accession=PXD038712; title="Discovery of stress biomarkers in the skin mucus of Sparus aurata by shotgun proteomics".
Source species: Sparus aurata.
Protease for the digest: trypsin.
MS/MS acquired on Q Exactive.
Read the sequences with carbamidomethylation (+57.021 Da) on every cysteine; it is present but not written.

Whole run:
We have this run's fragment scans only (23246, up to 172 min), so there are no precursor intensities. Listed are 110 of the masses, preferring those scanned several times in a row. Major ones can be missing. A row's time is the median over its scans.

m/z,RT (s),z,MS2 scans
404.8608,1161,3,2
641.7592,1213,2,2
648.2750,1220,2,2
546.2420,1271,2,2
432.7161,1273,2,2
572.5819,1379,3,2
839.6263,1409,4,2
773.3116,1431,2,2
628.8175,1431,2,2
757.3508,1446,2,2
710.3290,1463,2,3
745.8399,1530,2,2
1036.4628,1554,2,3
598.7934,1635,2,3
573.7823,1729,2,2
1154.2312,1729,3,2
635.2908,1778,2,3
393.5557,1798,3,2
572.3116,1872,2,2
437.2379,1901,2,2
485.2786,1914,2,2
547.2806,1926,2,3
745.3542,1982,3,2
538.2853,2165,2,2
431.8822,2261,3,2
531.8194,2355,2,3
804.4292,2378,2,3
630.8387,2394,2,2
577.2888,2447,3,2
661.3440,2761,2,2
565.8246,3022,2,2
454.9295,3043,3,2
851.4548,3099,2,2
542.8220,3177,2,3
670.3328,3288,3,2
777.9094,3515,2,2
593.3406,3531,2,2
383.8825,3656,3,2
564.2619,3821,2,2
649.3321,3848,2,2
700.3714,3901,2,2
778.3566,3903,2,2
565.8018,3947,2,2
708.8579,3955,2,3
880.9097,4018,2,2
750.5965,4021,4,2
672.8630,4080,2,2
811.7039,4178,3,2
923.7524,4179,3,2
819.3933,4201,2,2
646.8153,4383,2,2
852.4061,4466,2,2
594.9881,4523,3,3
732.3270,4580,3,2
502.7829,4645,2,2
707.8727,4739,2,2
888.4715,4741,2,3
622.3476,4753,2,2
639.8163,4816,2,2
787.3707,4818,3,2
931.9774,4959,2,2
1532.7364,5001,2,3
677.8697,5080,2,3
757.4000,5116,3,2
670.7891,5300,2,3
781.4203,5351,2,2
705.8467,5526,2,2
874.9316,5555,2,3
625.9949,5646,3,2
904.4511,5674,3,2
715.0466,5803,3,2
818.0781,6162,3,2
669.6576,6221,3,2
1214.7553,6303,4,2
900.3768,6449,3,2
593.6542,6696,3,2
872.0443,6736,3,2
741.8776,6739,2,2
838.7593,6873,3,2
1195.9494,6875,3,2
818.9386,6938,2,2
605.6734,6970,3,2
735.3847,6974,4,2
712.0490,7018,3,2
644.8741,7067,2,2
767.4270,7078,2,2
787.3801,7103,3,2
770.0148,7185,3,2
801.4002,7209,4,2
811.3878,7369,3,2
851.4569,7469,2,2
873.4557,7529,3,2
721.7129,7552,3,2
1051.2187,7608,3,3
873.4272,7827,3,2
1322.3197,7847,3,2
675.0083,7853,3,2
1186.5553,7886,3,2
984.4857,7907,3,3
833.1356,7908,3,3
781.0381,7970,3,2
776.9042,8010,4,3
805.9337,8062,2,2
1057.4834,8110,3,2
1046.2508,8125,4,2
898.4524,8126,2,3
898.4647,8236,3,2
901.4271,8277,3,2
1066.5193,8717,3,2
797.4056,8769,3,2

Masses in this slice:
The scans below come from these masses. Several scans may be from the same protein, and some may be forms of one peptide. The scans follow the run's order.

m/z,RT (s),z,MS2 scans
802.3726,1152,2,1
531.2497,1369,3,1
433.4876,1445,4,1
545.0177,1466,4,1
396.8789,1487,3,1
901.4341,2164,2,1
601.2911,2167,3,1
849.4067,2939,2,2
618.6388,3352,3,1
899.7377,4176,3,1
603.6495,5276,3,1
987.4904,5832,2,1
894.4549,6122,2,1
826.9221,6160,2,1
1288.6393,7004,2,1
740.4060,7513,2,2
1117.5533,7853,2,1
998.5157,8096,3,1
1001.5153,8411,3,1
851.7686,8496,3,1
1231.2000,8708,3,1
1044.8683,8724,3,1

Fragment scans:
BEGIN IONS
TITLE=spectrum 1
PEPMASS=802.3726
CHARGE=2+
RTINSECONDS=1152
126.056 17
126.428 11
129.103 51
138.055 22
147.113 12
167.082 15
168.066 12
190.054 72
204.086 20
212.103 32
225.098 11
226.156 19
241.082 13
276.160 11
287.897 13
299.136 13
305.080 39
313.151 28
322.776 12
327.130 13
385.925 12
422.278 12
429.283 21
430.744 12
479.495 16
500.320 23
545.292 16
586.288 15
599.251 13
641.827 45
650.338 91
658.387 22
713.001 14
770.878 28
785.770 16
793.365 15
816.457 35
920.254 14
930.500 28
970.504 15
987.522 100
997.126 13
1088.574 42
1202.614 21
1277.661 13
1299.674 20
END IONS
Candidate peptides:
- (+42.01)-M(+15.99)DPNTGNSASAAGPKK, 99%
Identified fragments:
129.103 → y1-H2O
147.113 → y1
190.054 → b1
212.103 → internal PN
226.156 → internal PK
241.082 → b2-CH4SO
305.080 → b2
313.151 → internal PNT
327.130 → internal DPN
429.283 → y4
500.320 → y5
641.827 → y14-NH3++
650.338 → y14++
658.387 → y7
793.365 → precursor-H2O++
816.457 → y9
930.500 → y10
970.504 → y11-NH3
987.522 → y11
1088.574 → y12
1202.614 → y13
1299.674 → y14

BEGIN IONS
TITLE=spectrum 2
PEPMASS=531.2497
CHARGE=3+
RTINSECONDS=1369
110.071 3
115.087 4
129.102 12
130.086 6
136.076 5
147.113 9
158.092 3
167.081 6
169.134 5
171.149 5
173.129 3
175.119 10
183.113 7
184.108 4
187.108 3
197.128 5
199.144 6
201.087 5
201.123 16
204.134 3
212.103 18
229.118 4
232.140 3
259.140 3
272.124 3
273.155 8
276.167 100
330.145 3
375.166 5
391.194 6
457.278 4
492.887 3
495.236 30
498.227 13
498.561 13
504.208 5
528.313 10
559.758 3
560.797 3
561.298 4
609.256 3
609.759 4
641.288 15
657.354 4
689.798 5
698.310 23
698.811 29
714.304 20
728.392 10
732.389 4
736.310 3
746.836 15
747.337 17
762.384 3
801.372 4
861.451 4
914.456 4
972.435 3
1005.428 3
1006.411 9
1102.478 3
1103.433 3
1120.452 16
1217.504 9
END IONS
Candidate peptides:
- VPNYEPRETDDTR, 99%
Identified fragments:
136.076 → immonium Y
158.092 → y1-NH3
169.134 → a2
175.119 → y1
184.108 → internal PN-CO
197.128 → b2
212.103 → internal PN
259.140 → y2-NH3
276.167 → y2
375.166 → internal PNY
391.194 → y3
495.236 → y8++
498.227 → y12+++
498.561 → y12+++ isotope
504.208 → internal PNYE
559.758 → y9++
641.288 → y10++
689.798 → y11-NH3++
698.310 → y11++
698.811 → y11++ isotope
714.304 → internal PRETDD
736.310 → y6
746.836 → y12++
747.337 → y12++ isotope
972.435 → y8-NH3

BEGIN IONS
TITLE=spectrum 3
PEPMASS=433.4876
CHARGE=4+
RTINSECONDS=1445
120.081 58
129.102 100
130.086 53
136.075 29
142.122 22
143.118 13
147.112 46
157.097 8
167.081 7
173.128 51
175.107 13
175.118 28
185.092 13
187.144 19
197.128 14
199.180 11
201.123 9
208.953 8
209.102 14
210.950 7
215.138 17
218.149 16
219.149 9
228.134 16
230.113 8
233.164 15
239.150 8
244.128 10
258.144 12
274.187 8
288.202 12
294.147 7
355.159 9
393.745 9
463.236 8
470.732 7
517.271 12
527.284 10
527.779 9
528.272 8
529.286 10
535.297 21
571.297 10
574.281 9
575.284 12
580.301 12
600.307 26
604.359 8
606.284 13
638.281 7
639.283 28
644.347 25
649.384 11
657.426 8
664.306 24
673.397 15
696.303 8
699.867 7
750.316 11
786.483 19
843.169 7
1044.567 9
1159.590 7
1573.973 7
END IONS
Candidate peptides:
- ITTQKDEEIERLQK, 99%
Identified fragments:
129.102 → y1-H2O
130.086 → y1-NH3
147.112 → y1
187.144 → a2
197.128 → b2-H2O
215.138 → b2
258.144 → y2-NH3
393.745 → y6++
528.272 → internal EIER
571.297 → y9-H2O++
580.301 → y9++
644.347 → y10++
673.397 → y5
699.867 → y11-NH3++
786.483 → y6
1044.567 → y8
1159.590 → y9

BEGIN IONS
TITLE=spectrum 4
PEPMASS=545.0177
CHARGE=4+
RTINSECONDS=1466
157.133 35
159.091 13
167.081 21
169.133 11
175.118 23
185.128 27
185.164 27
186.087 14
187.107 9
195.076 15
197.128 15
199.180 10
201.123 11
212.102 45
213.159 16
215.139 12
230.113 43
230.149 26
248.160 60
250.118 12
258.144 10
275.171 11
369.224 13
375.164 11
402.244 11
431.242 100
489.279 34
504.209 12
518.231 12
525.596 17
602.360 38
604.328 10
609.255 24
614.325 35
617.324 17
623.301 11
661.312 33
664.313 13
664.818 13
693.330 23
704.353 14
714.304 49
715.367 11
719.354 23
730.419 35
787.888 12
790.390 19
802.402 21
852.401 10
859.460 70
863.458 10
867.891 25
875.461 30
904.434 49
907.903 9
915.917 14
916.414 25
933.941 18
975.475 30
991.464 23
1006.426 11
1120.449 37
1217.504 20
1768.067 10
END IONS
Against scan 2, this peptide measures about 585.31 Da heavier. The peaks in common include that scan's b2. Shifted by that mass, divided by the ion's charge: that scan's y8++ to 787.888 (y13++ here), y9++ to 852.401 (y14++ here), y10++ to 933.941 (y15++ here), y12+++ to 693.330 (y17+++ here).
Candidate peptides:
- VPNYEPRETDDTRQVETK, 99%
Identified fragments:
169.133 → a2
197.128 → b2
230.149 → y2-H2O
248.160 → y2
375.164 → internal PNY
431.242 → y7++
504.209 → internal PNYE
525.596 → y13+++
604.328 → y5
661.312 → y11++
693.330 → y17+++
714.304 → internal PRETDD
787.888 → y13++
852.401 → y14++
933.941 → y15++

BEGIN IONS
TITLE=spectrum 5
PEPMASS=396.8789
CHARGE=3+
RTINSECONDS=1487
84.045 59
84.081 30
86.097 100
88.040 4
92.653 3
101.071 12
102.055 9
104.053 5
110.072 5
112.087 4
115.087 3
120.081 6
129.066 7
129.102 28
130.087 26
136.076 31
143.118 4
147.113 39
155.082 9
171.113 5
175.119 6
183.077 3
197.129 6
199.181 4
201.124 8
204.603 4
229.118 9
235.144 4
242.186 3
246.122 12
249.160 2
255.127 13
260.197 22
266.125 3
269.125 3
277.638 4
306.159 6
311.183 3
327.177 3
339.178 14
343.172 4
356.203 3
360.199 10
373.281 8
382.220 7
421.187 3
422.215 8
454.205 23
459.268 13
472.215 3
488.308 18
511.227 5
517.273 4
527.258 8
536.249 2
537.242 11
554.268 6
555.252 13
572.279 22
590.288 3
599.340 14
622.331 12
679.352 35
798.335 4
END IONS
Candidate peptides:
- EARDTQDLLK, 99%
Identified fragments:
84.045 → immonium E-H2O
84.081 → immonium K-NH3
86.097 → immonium L/I
88.040 → immonium D
101.071 → immonium Q
102.055 → a1
112.087 → immonium R-NH3
129.102 → y1-H2O
130.087 → y1-NH3
147.113 → y1
183.077 → b2-H2O
242.186 → y2-H2O
260.197 → y2
339.178 → b3-H2O
343.172 → internal ARD
373.281 → y3
454.205 → b4-H2O
472.215 → b4
488.308 → y4
555.252 → b5-H2O
599.340 → y5-NH3
798.335 → b7-H2O
Probable second peptide in the scan: LGYVNAR [z=2] - b2 171.113, y1 175.119, y3 360.199, y4 459.268, y5 622.331, y6 679.352

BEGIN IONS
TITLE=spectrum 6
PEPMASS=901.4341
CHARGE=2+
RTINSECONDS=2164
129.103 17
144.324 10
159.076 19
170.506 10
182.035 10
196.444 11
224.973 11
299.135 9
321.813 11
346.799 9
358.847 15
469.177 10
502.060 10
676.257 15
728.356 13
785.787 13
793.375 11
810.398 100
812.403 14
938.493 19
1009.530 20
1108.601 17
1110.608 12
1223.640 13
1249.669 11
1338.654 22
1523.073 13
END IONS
Candidate peptides:
- SAGTFDDVAKPTSSYQK, 90%
Identified fragments:
129.103 → y1-H2O
159.076 → b2
299.135 → b4-H2O
676.257 → b7-H2O
793.375 → y7-NH3
810.398 → y7
938.493 → y8
1009.530 → y9
1108.601 → y10
1338.654 → y12

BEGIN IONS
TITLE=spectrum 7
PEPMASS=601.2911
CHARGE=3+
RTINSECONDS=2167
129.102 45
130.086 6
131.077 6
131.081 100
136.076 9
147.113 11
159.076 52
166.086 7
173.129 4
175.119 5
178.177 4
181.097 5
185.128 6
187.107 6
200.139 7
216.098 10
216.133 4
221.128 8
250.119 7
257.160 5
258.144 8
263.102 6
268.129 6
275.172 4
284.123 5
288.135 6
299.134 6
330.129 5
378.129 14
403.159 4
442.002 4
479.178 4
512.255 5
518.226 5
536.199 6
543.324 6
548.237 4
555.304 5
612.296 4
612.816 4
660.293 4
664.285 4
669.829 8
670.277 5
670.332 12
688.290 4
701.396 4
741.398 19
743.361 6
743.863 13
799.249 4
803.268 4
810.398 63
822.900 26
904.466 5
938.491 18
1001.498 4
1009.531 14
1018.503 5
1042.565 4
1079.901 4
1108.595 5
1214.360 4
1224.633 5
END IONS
Same neutral mass as scan 6, in a different charge state and at about the same time. The peaks in common include scan 6's b2, y7, y8, y9 and y10.
Candidate peptides:
- SAGTFDDVAKPTSSYQK, 99%
Identified fragments:
129.102 → y1-H2O
130.086 → y1-NH3
131.081 → a2
136.076 → immonium Y
147.113 → y1
159.076 → b2
200.139 → internal AK
216.098 → b3
257.160 → y2-H2O
258.144 → y2-NH3
263.102 → internal FD
275.172 → y2
299.134 → b4-H2O
330.129 → internal DDV
378.129 → internal FDD
479.178 → internal TFDD
612.296 → y5
669.829 → y12++
670.332 → y12++ isotope
743.361 → y13++
810.398 → y7
938.491 → y8
1009.531 → y9
1108.595 → y10

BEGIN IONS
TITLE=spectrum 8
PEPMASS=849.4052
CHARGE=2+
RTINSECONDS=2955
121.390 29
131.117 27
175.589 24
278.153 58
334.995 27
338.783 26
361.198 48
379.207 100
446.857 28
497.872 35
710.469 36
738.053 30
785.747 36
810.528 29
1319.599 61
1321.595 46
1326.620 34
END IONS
Candidate peptides:
- LQHPQAEMIEQDMK, 60%
- something unlisted, 40%
Identified fragments:
278.153 → y2
361.198 → b3-H2O
379.207 → b3
1319.599 → y11

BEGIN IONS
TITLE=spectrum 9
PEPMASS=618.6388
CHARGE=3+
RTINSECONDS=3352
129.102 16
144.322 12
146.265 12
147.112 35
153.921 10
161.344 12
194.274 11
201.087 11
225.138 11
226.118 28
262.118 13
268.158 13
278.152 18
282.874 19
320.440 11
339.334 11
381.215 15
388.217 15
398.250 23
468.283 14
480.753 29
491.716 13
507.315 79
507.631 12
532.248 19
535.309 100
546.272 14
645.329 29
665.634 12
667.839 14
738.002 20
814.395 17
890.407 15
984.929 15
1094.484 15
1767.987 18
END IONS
Candidate peptides:
- RLQHPQAEMIEQDMK, 99%
Identified fragments:
129.102 → y1-H2O
147.112 → y1
268.158 → b4++
278.152 → y2
398.250 → b3
480.753 → b8++
507.315 → a4
535.309 → b4
546.272 → b9++
1094.484 → y9

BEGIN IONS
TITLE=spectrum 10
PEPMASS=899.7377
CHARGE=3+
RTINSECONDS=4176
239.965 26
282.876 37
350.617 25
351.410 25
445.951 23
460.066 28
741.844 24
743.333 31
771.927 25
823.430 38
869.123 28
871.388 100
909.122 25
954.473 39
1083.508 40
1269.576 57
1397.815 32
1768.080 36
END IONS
Candidate peptides:
- SSSSHSGLQPNSQMGEEMSQNSFIK, 90%
Identified fragments:
743.333 → b8
823.430 → y7
871.388 → b9
954.473 → y8
1083.508 → y9
1269.576 → y11

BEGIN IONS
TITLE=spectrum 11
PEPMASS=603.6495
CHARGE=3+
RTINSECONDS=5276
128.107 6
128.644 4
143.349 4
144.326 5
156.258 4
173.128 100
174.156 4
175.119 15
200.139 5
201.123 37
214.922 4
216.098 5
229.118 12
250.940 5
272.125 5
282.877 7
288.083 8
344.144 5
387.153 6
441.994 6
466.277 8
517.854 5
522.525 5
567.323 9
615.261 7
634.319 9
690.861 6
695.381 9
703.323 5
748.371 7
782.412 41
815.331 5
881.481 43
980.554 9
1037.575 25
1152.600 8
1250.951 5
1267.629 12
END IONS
Candidate peptides:
- SILDLDDGVVSQTYKR, 99%
Identified fragments:
173.128 → a2
175.119 → y1
201.123 → b2
216.098 → internal SQ
229.118 → internal LD
272.125 → internal DGV
288.083 → internal DDG
344.144 → internal DLD
387.153 → internal DDGV
466.277 → y3
567.323 → y4
634.319 → y11++
690.861 → y12++
695.381 → y5
748.371 → y13++
782.412 → y6
881.481 → y7
980.554 → y8
1037.575 → y9
1152.600 → y10
1267.629 → y11

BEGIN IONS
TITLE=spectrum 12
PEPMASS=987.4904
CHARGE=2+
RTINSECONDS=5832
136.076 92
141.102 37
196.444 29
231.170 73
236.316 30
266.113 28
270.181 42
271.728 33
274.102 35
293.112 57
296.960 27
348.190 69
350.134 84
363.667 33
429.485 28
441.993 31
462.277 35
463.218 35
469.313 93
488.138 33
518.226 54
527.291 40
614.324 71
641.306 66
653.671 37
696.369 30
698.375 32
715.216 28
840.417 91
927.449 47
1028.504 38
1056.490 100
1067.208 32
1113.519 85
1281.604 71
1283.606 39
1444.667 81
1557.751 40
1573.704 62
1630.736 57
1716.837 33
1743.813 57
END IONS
Candidate peptides:
- LQRESPESEGPAYEGLVL, 99%
Identified fragments:
136.076 → immonium Y
231.170 → y2
270.181 → internal GLV
274.102 → internal SEG
293.112 → internal YE
350.134 → internal YEG
463.218 → internal YEGL
518.226 → internal PAYEG
527.291 → b4
614.324 → b5
641.306 → b12++
840.417 → b7
927.449 → b8
1028.504 → a9
1056.490 → b9
1113.519 → b10
1281.604 → b12
1444.667 → b13
1573.704 → b14
1630.736 → b15
1743.813 → b16

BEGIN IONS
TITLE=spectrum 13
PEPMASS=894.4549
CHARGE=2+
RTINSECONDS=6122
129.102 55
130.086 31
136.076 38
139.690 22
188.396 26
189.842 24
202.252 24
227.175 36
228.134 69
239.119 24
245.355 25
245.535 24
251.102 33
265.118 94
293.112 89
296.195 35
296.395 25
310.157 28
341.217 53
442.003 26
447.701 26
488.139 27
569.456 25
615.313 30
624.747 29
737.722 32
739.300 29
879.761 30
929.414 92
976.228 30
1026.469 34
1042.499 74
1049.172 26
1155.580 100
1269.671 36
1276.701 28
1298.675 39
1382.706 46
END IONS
Candidate peptides:
- EYLNLLICEENHLK, 90%
Identified fragments:
129.102 → y1-H2O
130.086 → y1-NH3
136.076 → immonium Y
265.118 → a2
293.112 → b2
341.217 → internal LNL
615.313 → b5-H2O
929.414 → y7
1042.499 → y8
1155.580 → y9
1382.706 → y11

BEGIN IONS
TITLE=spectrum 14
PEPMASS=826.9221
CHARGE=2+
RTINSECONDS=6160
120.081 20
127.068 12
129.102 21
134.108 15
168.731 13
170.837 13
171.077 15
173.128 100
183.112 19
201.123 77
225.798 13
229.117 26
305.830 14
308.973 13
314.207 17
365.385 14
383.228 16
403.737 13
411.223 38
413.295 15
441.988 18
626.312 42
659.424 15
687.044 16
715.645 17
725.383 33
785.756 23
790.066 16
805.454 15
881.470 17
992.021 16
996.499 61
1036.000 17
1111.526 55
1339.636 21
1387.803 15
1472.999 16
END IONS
Relative to scan 11, this peptide measures about 156.10 Da lighter. The peaks in common include that scan's b2. Shifted by that mass: scan 11's y4 to 411.223 (y3 here), y6 to 626.312 (y5 here), y7 to 725.383 (y6 here), y9 to 881.470 (y8 here), y10 to 996.499 (y9 here).
Candidate peptides:
- SILDLDDGVVSQTYK, 99%
Identified fragments:
129.102 → y1-H2O
173.128 → a2
183.112 → b2-H2O
201.123 → b2
229.117 → internal LD
314.207 → b3
411.223 → y3
626.312 → y5
725.383 → y6
881.470 → y8
996.499 → y9
1111.526 → y10
1339.636 → y12

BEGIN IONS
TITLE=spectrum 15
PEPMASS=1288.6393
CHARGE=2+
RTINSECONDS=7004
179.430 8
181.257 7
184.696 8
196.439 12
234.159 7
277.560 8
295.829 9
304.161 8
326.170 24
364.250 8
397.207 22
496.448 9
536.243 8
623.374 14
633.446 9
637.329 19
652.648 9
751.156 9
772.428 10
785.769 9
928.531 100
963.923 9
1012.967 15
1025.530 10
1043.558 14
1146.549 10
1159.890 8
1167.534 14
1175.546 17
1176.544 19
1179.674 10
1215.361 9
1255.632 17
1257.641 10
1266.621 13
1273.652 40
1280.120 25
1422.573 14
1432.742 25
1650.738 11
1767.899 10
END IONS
Candidate peptides:
- LLPVEALCEYDTEDGQILRGER, 90%
Identified fragments:
304.161 → y2
326.170 → internal PVE
397.207 → internal PVEA
623.374 → b6
637.329 → y11++
928.531 → y8
1012.967 → y17++
1025.530 → b9
1043.558 → y9
1175.546 → y20++
1255.632 → y11-H2O
1273.652 → y11
1280.120 → precursor-NH3++

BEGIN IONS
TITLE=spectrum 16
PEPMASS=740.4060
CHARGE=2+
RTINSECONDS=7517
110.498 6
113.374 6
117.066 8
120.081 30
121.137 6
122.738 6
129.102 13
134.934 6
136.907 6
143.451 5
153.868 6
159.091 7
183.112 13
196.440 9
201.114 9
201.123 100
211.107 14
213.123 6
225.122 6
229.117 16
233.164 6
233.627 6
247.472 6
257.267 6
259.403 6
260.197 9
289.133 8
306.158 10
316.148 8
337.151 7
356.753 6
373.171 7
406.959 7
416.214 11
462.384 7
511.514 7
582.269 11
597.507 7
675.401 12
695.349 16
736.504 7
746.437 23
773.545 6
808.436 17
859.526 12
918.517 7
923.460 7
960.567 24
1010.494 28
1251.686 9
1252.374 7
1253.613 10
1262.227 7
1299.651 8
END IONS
Candidate peptides: no confident match

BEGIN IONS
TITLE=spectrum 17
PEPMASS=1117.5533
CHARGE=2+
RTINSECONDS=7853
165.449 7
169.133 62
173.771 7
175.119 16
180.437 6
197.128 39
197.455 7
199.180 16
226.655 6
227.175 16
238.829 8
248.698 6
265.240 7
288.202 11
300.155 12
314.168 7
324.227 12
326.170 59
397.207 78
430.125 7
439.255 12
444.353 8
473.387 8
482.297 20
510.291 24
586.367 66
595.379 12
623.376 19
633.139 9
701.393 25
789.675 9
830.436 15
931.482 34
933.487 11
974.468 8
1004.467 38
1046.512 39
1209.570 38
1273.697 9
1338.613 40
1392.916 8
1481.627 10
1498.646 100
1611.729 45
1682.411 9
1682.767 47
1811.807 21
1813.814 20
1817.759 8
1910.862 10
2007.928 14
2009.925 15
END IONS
Against scan 15, the neutral mass is about 342.17 Da lighter. Recurring here: scan 15's b6. Shifted by that mass, divided by the ion's charge: that scan's y8 to 586.367 (y5 here), y9 to 701.393 (y6 here), y11 to 931.482 (y8 here), y20++ to 1004.467 (y17++ here).
Candidate peptides:
- LLPVEALCEYDTEDGQILR, 99%
Identified fragments:
169.133 → internal PV-CO
175.119 → y1
197.128 → internal PV
199.180 → a2
227.175 → b2
288.202 → y2
300.155 → internal VEA
314.168 → internal EAL
324.227 → b3
326.170 → internal PVE
397.207 → internal PVEA
439.255 → internal LPVE
510.291 → internal PVEAL
586.367 → y5
595.379 → a6
623.376 → b6
701.393 → y6
830.436 → y7
931.482 → y8
1004.467 → y17++
1046.512 → y9
1209.570 → y10
1338.613 → y11
1481.627 → y12-NH3
1498.646 → y12
1611.729 → y13
1682.767 → y14
1811.807 → y15
1910.862 → y16
2007.928 → y17

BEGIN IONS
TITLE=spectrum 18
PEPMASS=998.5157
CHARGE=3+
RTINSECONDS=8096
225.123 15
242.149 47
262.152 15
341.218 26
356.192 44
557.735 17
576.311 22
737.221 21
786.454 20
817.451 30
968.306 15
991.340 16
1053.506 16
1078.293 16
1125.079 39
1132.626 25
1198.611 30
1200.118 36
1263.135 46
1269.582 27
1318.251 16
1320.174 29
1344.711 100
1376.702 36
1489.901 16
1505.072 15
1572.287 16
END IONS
Candidate peptides: unidentified

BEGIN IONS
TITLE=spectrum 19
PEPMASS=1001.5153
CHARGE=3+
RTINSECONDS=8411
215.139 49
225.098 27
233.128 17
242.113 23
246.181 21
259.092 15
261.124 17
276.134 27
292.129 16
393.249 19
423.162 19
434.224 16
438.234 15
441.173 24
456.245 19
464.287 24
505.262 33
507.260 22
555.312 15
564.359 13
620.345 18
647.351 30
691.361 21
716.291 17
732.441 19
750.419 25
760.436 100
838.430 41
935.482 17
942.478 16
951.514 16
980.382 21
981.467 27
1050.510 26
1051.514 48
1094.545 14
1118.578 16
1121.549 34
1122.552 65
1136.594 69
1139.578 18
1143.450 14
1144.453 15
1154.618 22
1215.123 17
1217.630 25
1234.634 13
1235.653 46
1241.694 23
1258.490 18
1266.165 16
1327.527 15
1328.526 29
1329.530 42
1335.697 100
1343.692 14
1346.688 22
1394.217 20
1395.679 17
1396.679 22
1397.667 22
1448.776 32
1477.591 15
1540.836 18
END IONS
Candidate peptides:
- EYRVVLPCTVEEYQVGQLFSVAEASK selected as M+1, 90%
Identified fragments:
434.224 → y4
505.262 → y5
647.351 → b5
691.361 → y7
716.291 → internal PCTVEE
732.441 → a6
760.436 → b6
838.430 → y8
942.478 → y17++
951.514 → y9
1121.549 → y20++
1136.594 → y11
1217.630 → b10
1235.653 → y12
1346.688 → b11

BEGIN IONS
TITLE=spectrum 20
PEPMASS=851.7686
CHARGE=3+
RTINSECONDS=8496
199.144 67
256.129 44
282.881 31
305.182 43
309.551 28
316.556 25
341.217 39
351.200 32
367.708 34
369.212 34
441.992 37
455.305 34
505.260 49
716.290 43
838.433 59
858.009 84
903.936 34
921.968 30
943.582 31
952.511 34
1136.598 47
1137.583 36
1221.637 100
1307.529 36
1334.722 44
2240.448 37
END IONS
Candidate peptides:
- VVLPCTVEEYQVGQLFSVAEASK, 60%
- something unlisted, 40%
Identified fragments:
199.144 → b2
305.182 → y3
505.260 → y5
716.290 → internal PCTVEE
838.433 → y8
1136.598 → y11
Probable second peptide in the scan: APSIIFIDELDAIGTK [z=2] - b3 256.129, b4 369.212, y11 1221.637, y12 1334.722

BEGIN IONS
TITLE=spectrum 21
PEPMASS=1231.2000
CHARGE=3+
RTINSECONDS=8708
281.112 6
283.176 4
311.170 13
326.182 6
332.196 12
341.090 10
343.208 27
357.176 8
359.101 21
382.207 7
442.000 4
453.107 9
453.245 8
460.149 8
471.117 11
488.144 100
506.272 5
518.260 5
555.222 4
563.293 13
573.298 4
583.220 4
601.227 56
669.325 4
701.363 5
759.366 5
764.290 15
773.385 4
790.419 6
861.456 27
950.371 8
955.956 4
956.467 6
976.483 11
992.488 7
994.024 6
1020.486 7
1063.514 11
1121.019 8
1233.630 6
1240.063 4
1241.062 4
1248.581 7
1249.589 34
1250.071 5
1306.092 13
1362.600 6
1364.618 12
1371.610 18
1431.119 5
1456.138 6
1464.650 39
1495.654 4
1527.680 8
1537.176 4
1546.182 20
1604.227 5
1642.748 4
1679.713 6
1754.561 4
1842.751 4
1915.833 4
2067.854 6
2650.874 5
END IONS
Candidate peptides:
- CTN(-17.03)ELYWMDQQAEERLNYDWSDANLGYPAR, 75%
- something unlisted, 25%
Identified fragments:
326.182 → y3-NH3
341.090 → b3-H2O
343.208 → y3
359.101 → b3
460.149 → a4
471.117 → b4-NH3
488.144 → b4
506.272 → y4
563.293 → y5
583.220 → b5-H2O
601.227 → b5
764.290 → b6
773.385 → y7-NH3
790.419 → y7
861.456 → y8
950.371 → b7
955.956 → y16++
976.483 → y9
1020.486 → y17++
1063.514 → y10
1240.063 → y21-NH3++
1248.581 → y21++
1249.589 → y11
1306.092 → y22++
1362.600 → y23-H2O++
1364.618 → y12
1371.610 → y23++
1456.138 → y24-NH3++
1464.650 → y24++
1527.680 → y13
1537.176 → y25-H2O++
1546.182 → y25++

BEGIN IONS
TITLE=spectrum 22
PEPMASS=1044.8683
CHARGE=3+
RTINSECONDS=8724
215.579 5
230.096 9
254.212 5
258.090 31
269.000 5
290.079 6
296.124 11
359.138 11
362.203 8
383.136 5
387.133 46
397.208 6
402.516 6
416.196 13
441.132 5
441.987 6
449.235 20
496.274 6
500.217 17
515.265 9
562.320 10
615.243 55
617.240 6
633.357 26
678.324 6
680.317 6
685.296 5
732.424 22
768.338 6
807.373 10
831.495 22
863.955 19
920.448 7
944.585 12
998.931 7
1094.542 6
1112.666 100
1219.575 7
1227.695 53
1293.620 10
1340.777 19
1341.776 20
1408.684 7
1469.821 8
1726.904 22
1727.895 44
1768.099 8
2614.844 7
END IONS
Candidate peptides:
- VAMNVYELSSAAGLPCEIDPALVVALSSQK, 99%
Identified fragments:
230.096 → internal PC-CO
258.090 → internal PC
290.079 → internal CE
362.203 → y3
387.133 → internal PCE
397.208 → internal IDPA
416.196 → b4
449.235 → y4
500.217 → internal LPCE
515.265 → b5
562.320 → y5
615.243 → internal PCEID
633.357 → y6
678.324 → b6
732.424 → y7
807.373 → b7
831.495 → y8
863.955 → y16++
920.448 → b8
944.585 → y9
1112.666 → y11
1219.575 → b12-NH3
1227.695 → y12
1293.620 → b13
1340.777 → y13
1341.776 → y13 isotope
1469.821 → y14
1726.904 → y16
1727.895 → y16 isotope

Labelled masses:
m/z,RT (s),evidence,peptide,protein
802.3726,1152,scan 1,(+42.01)-M(+15.99)DPNTGNSASAAGPKK,DIAPH1
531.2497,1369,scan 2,VPNYEPRETDDTR,PPL
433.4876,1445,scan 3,ITTQKDEEIERLQK,PPL
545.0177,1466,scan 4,VPNYEPRETDDTRQVETK,PPL
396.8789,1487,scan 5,EARDTQDLLK,PPL
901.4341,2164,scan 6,SAGTFDDVAKPTSSYQK,CTTN
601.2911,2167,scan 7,SAGTFDDVAKPTSSYQK,CTTN
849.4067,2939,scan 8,LQHPQAEMIEQDMK (uncertain),"PPL, if the peptide is right"
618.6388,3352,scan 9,RLQHPQAEMIEQDMK,PPL
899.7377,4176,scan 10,SSSSHSGLQPNSQMGEEMSQNSFIK,acin1b
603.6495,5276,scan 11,SILDLDDGVVSQTYKR,PPL
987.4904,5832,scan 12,LQRESPESEGPAYEGLVL,VPS35
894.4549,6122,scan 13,EYLNLLICEENHLK,PPL
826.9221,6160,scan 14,SILDLDDGVVSQTYK,PPL
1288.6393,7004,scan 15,LLPVEALCEYDTEDGQILRGER,PPL
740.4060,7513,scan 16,no label,-
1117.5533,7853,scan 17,LLPVEALCEYDTEDGQILR,PPL
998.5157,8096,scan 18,no label,-
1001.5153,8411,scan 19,EYRVVLPCTVEEYQVGQLFSVAEASK selected as M+1,Phosphatidylinositol transfer protein beta isoform (A0A671YA58)
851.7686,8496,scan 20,VVLPCTVEEYQVGQLFSVAEASK (uncertain),"Phosphatidylinositol transfer protein beta isoform (A0A671YA58), if the peptide is right"
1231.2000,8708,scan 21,CTN(-17.03)ELYWMDQQAEERLNYDWSDANLGYPAR (uncertain),"PPL, if the peptide is right"
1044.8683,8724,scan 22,VAMNVYELSSAAGLPCEIDPALVVALSSQK,NCKAP1

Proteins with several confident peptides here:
- Scans 2, 3, 4, 5, 9, 11, 13, 14, 15 and 17: 10 peptides of Periplakin (PPL, A0A671V0I1). These scans cover residues 90-104, 300-313, 324-333, 397-418, 749-766, 810-825 and 1627-1640 of its 1758 residues. Scans 8 and 21 may belong here too.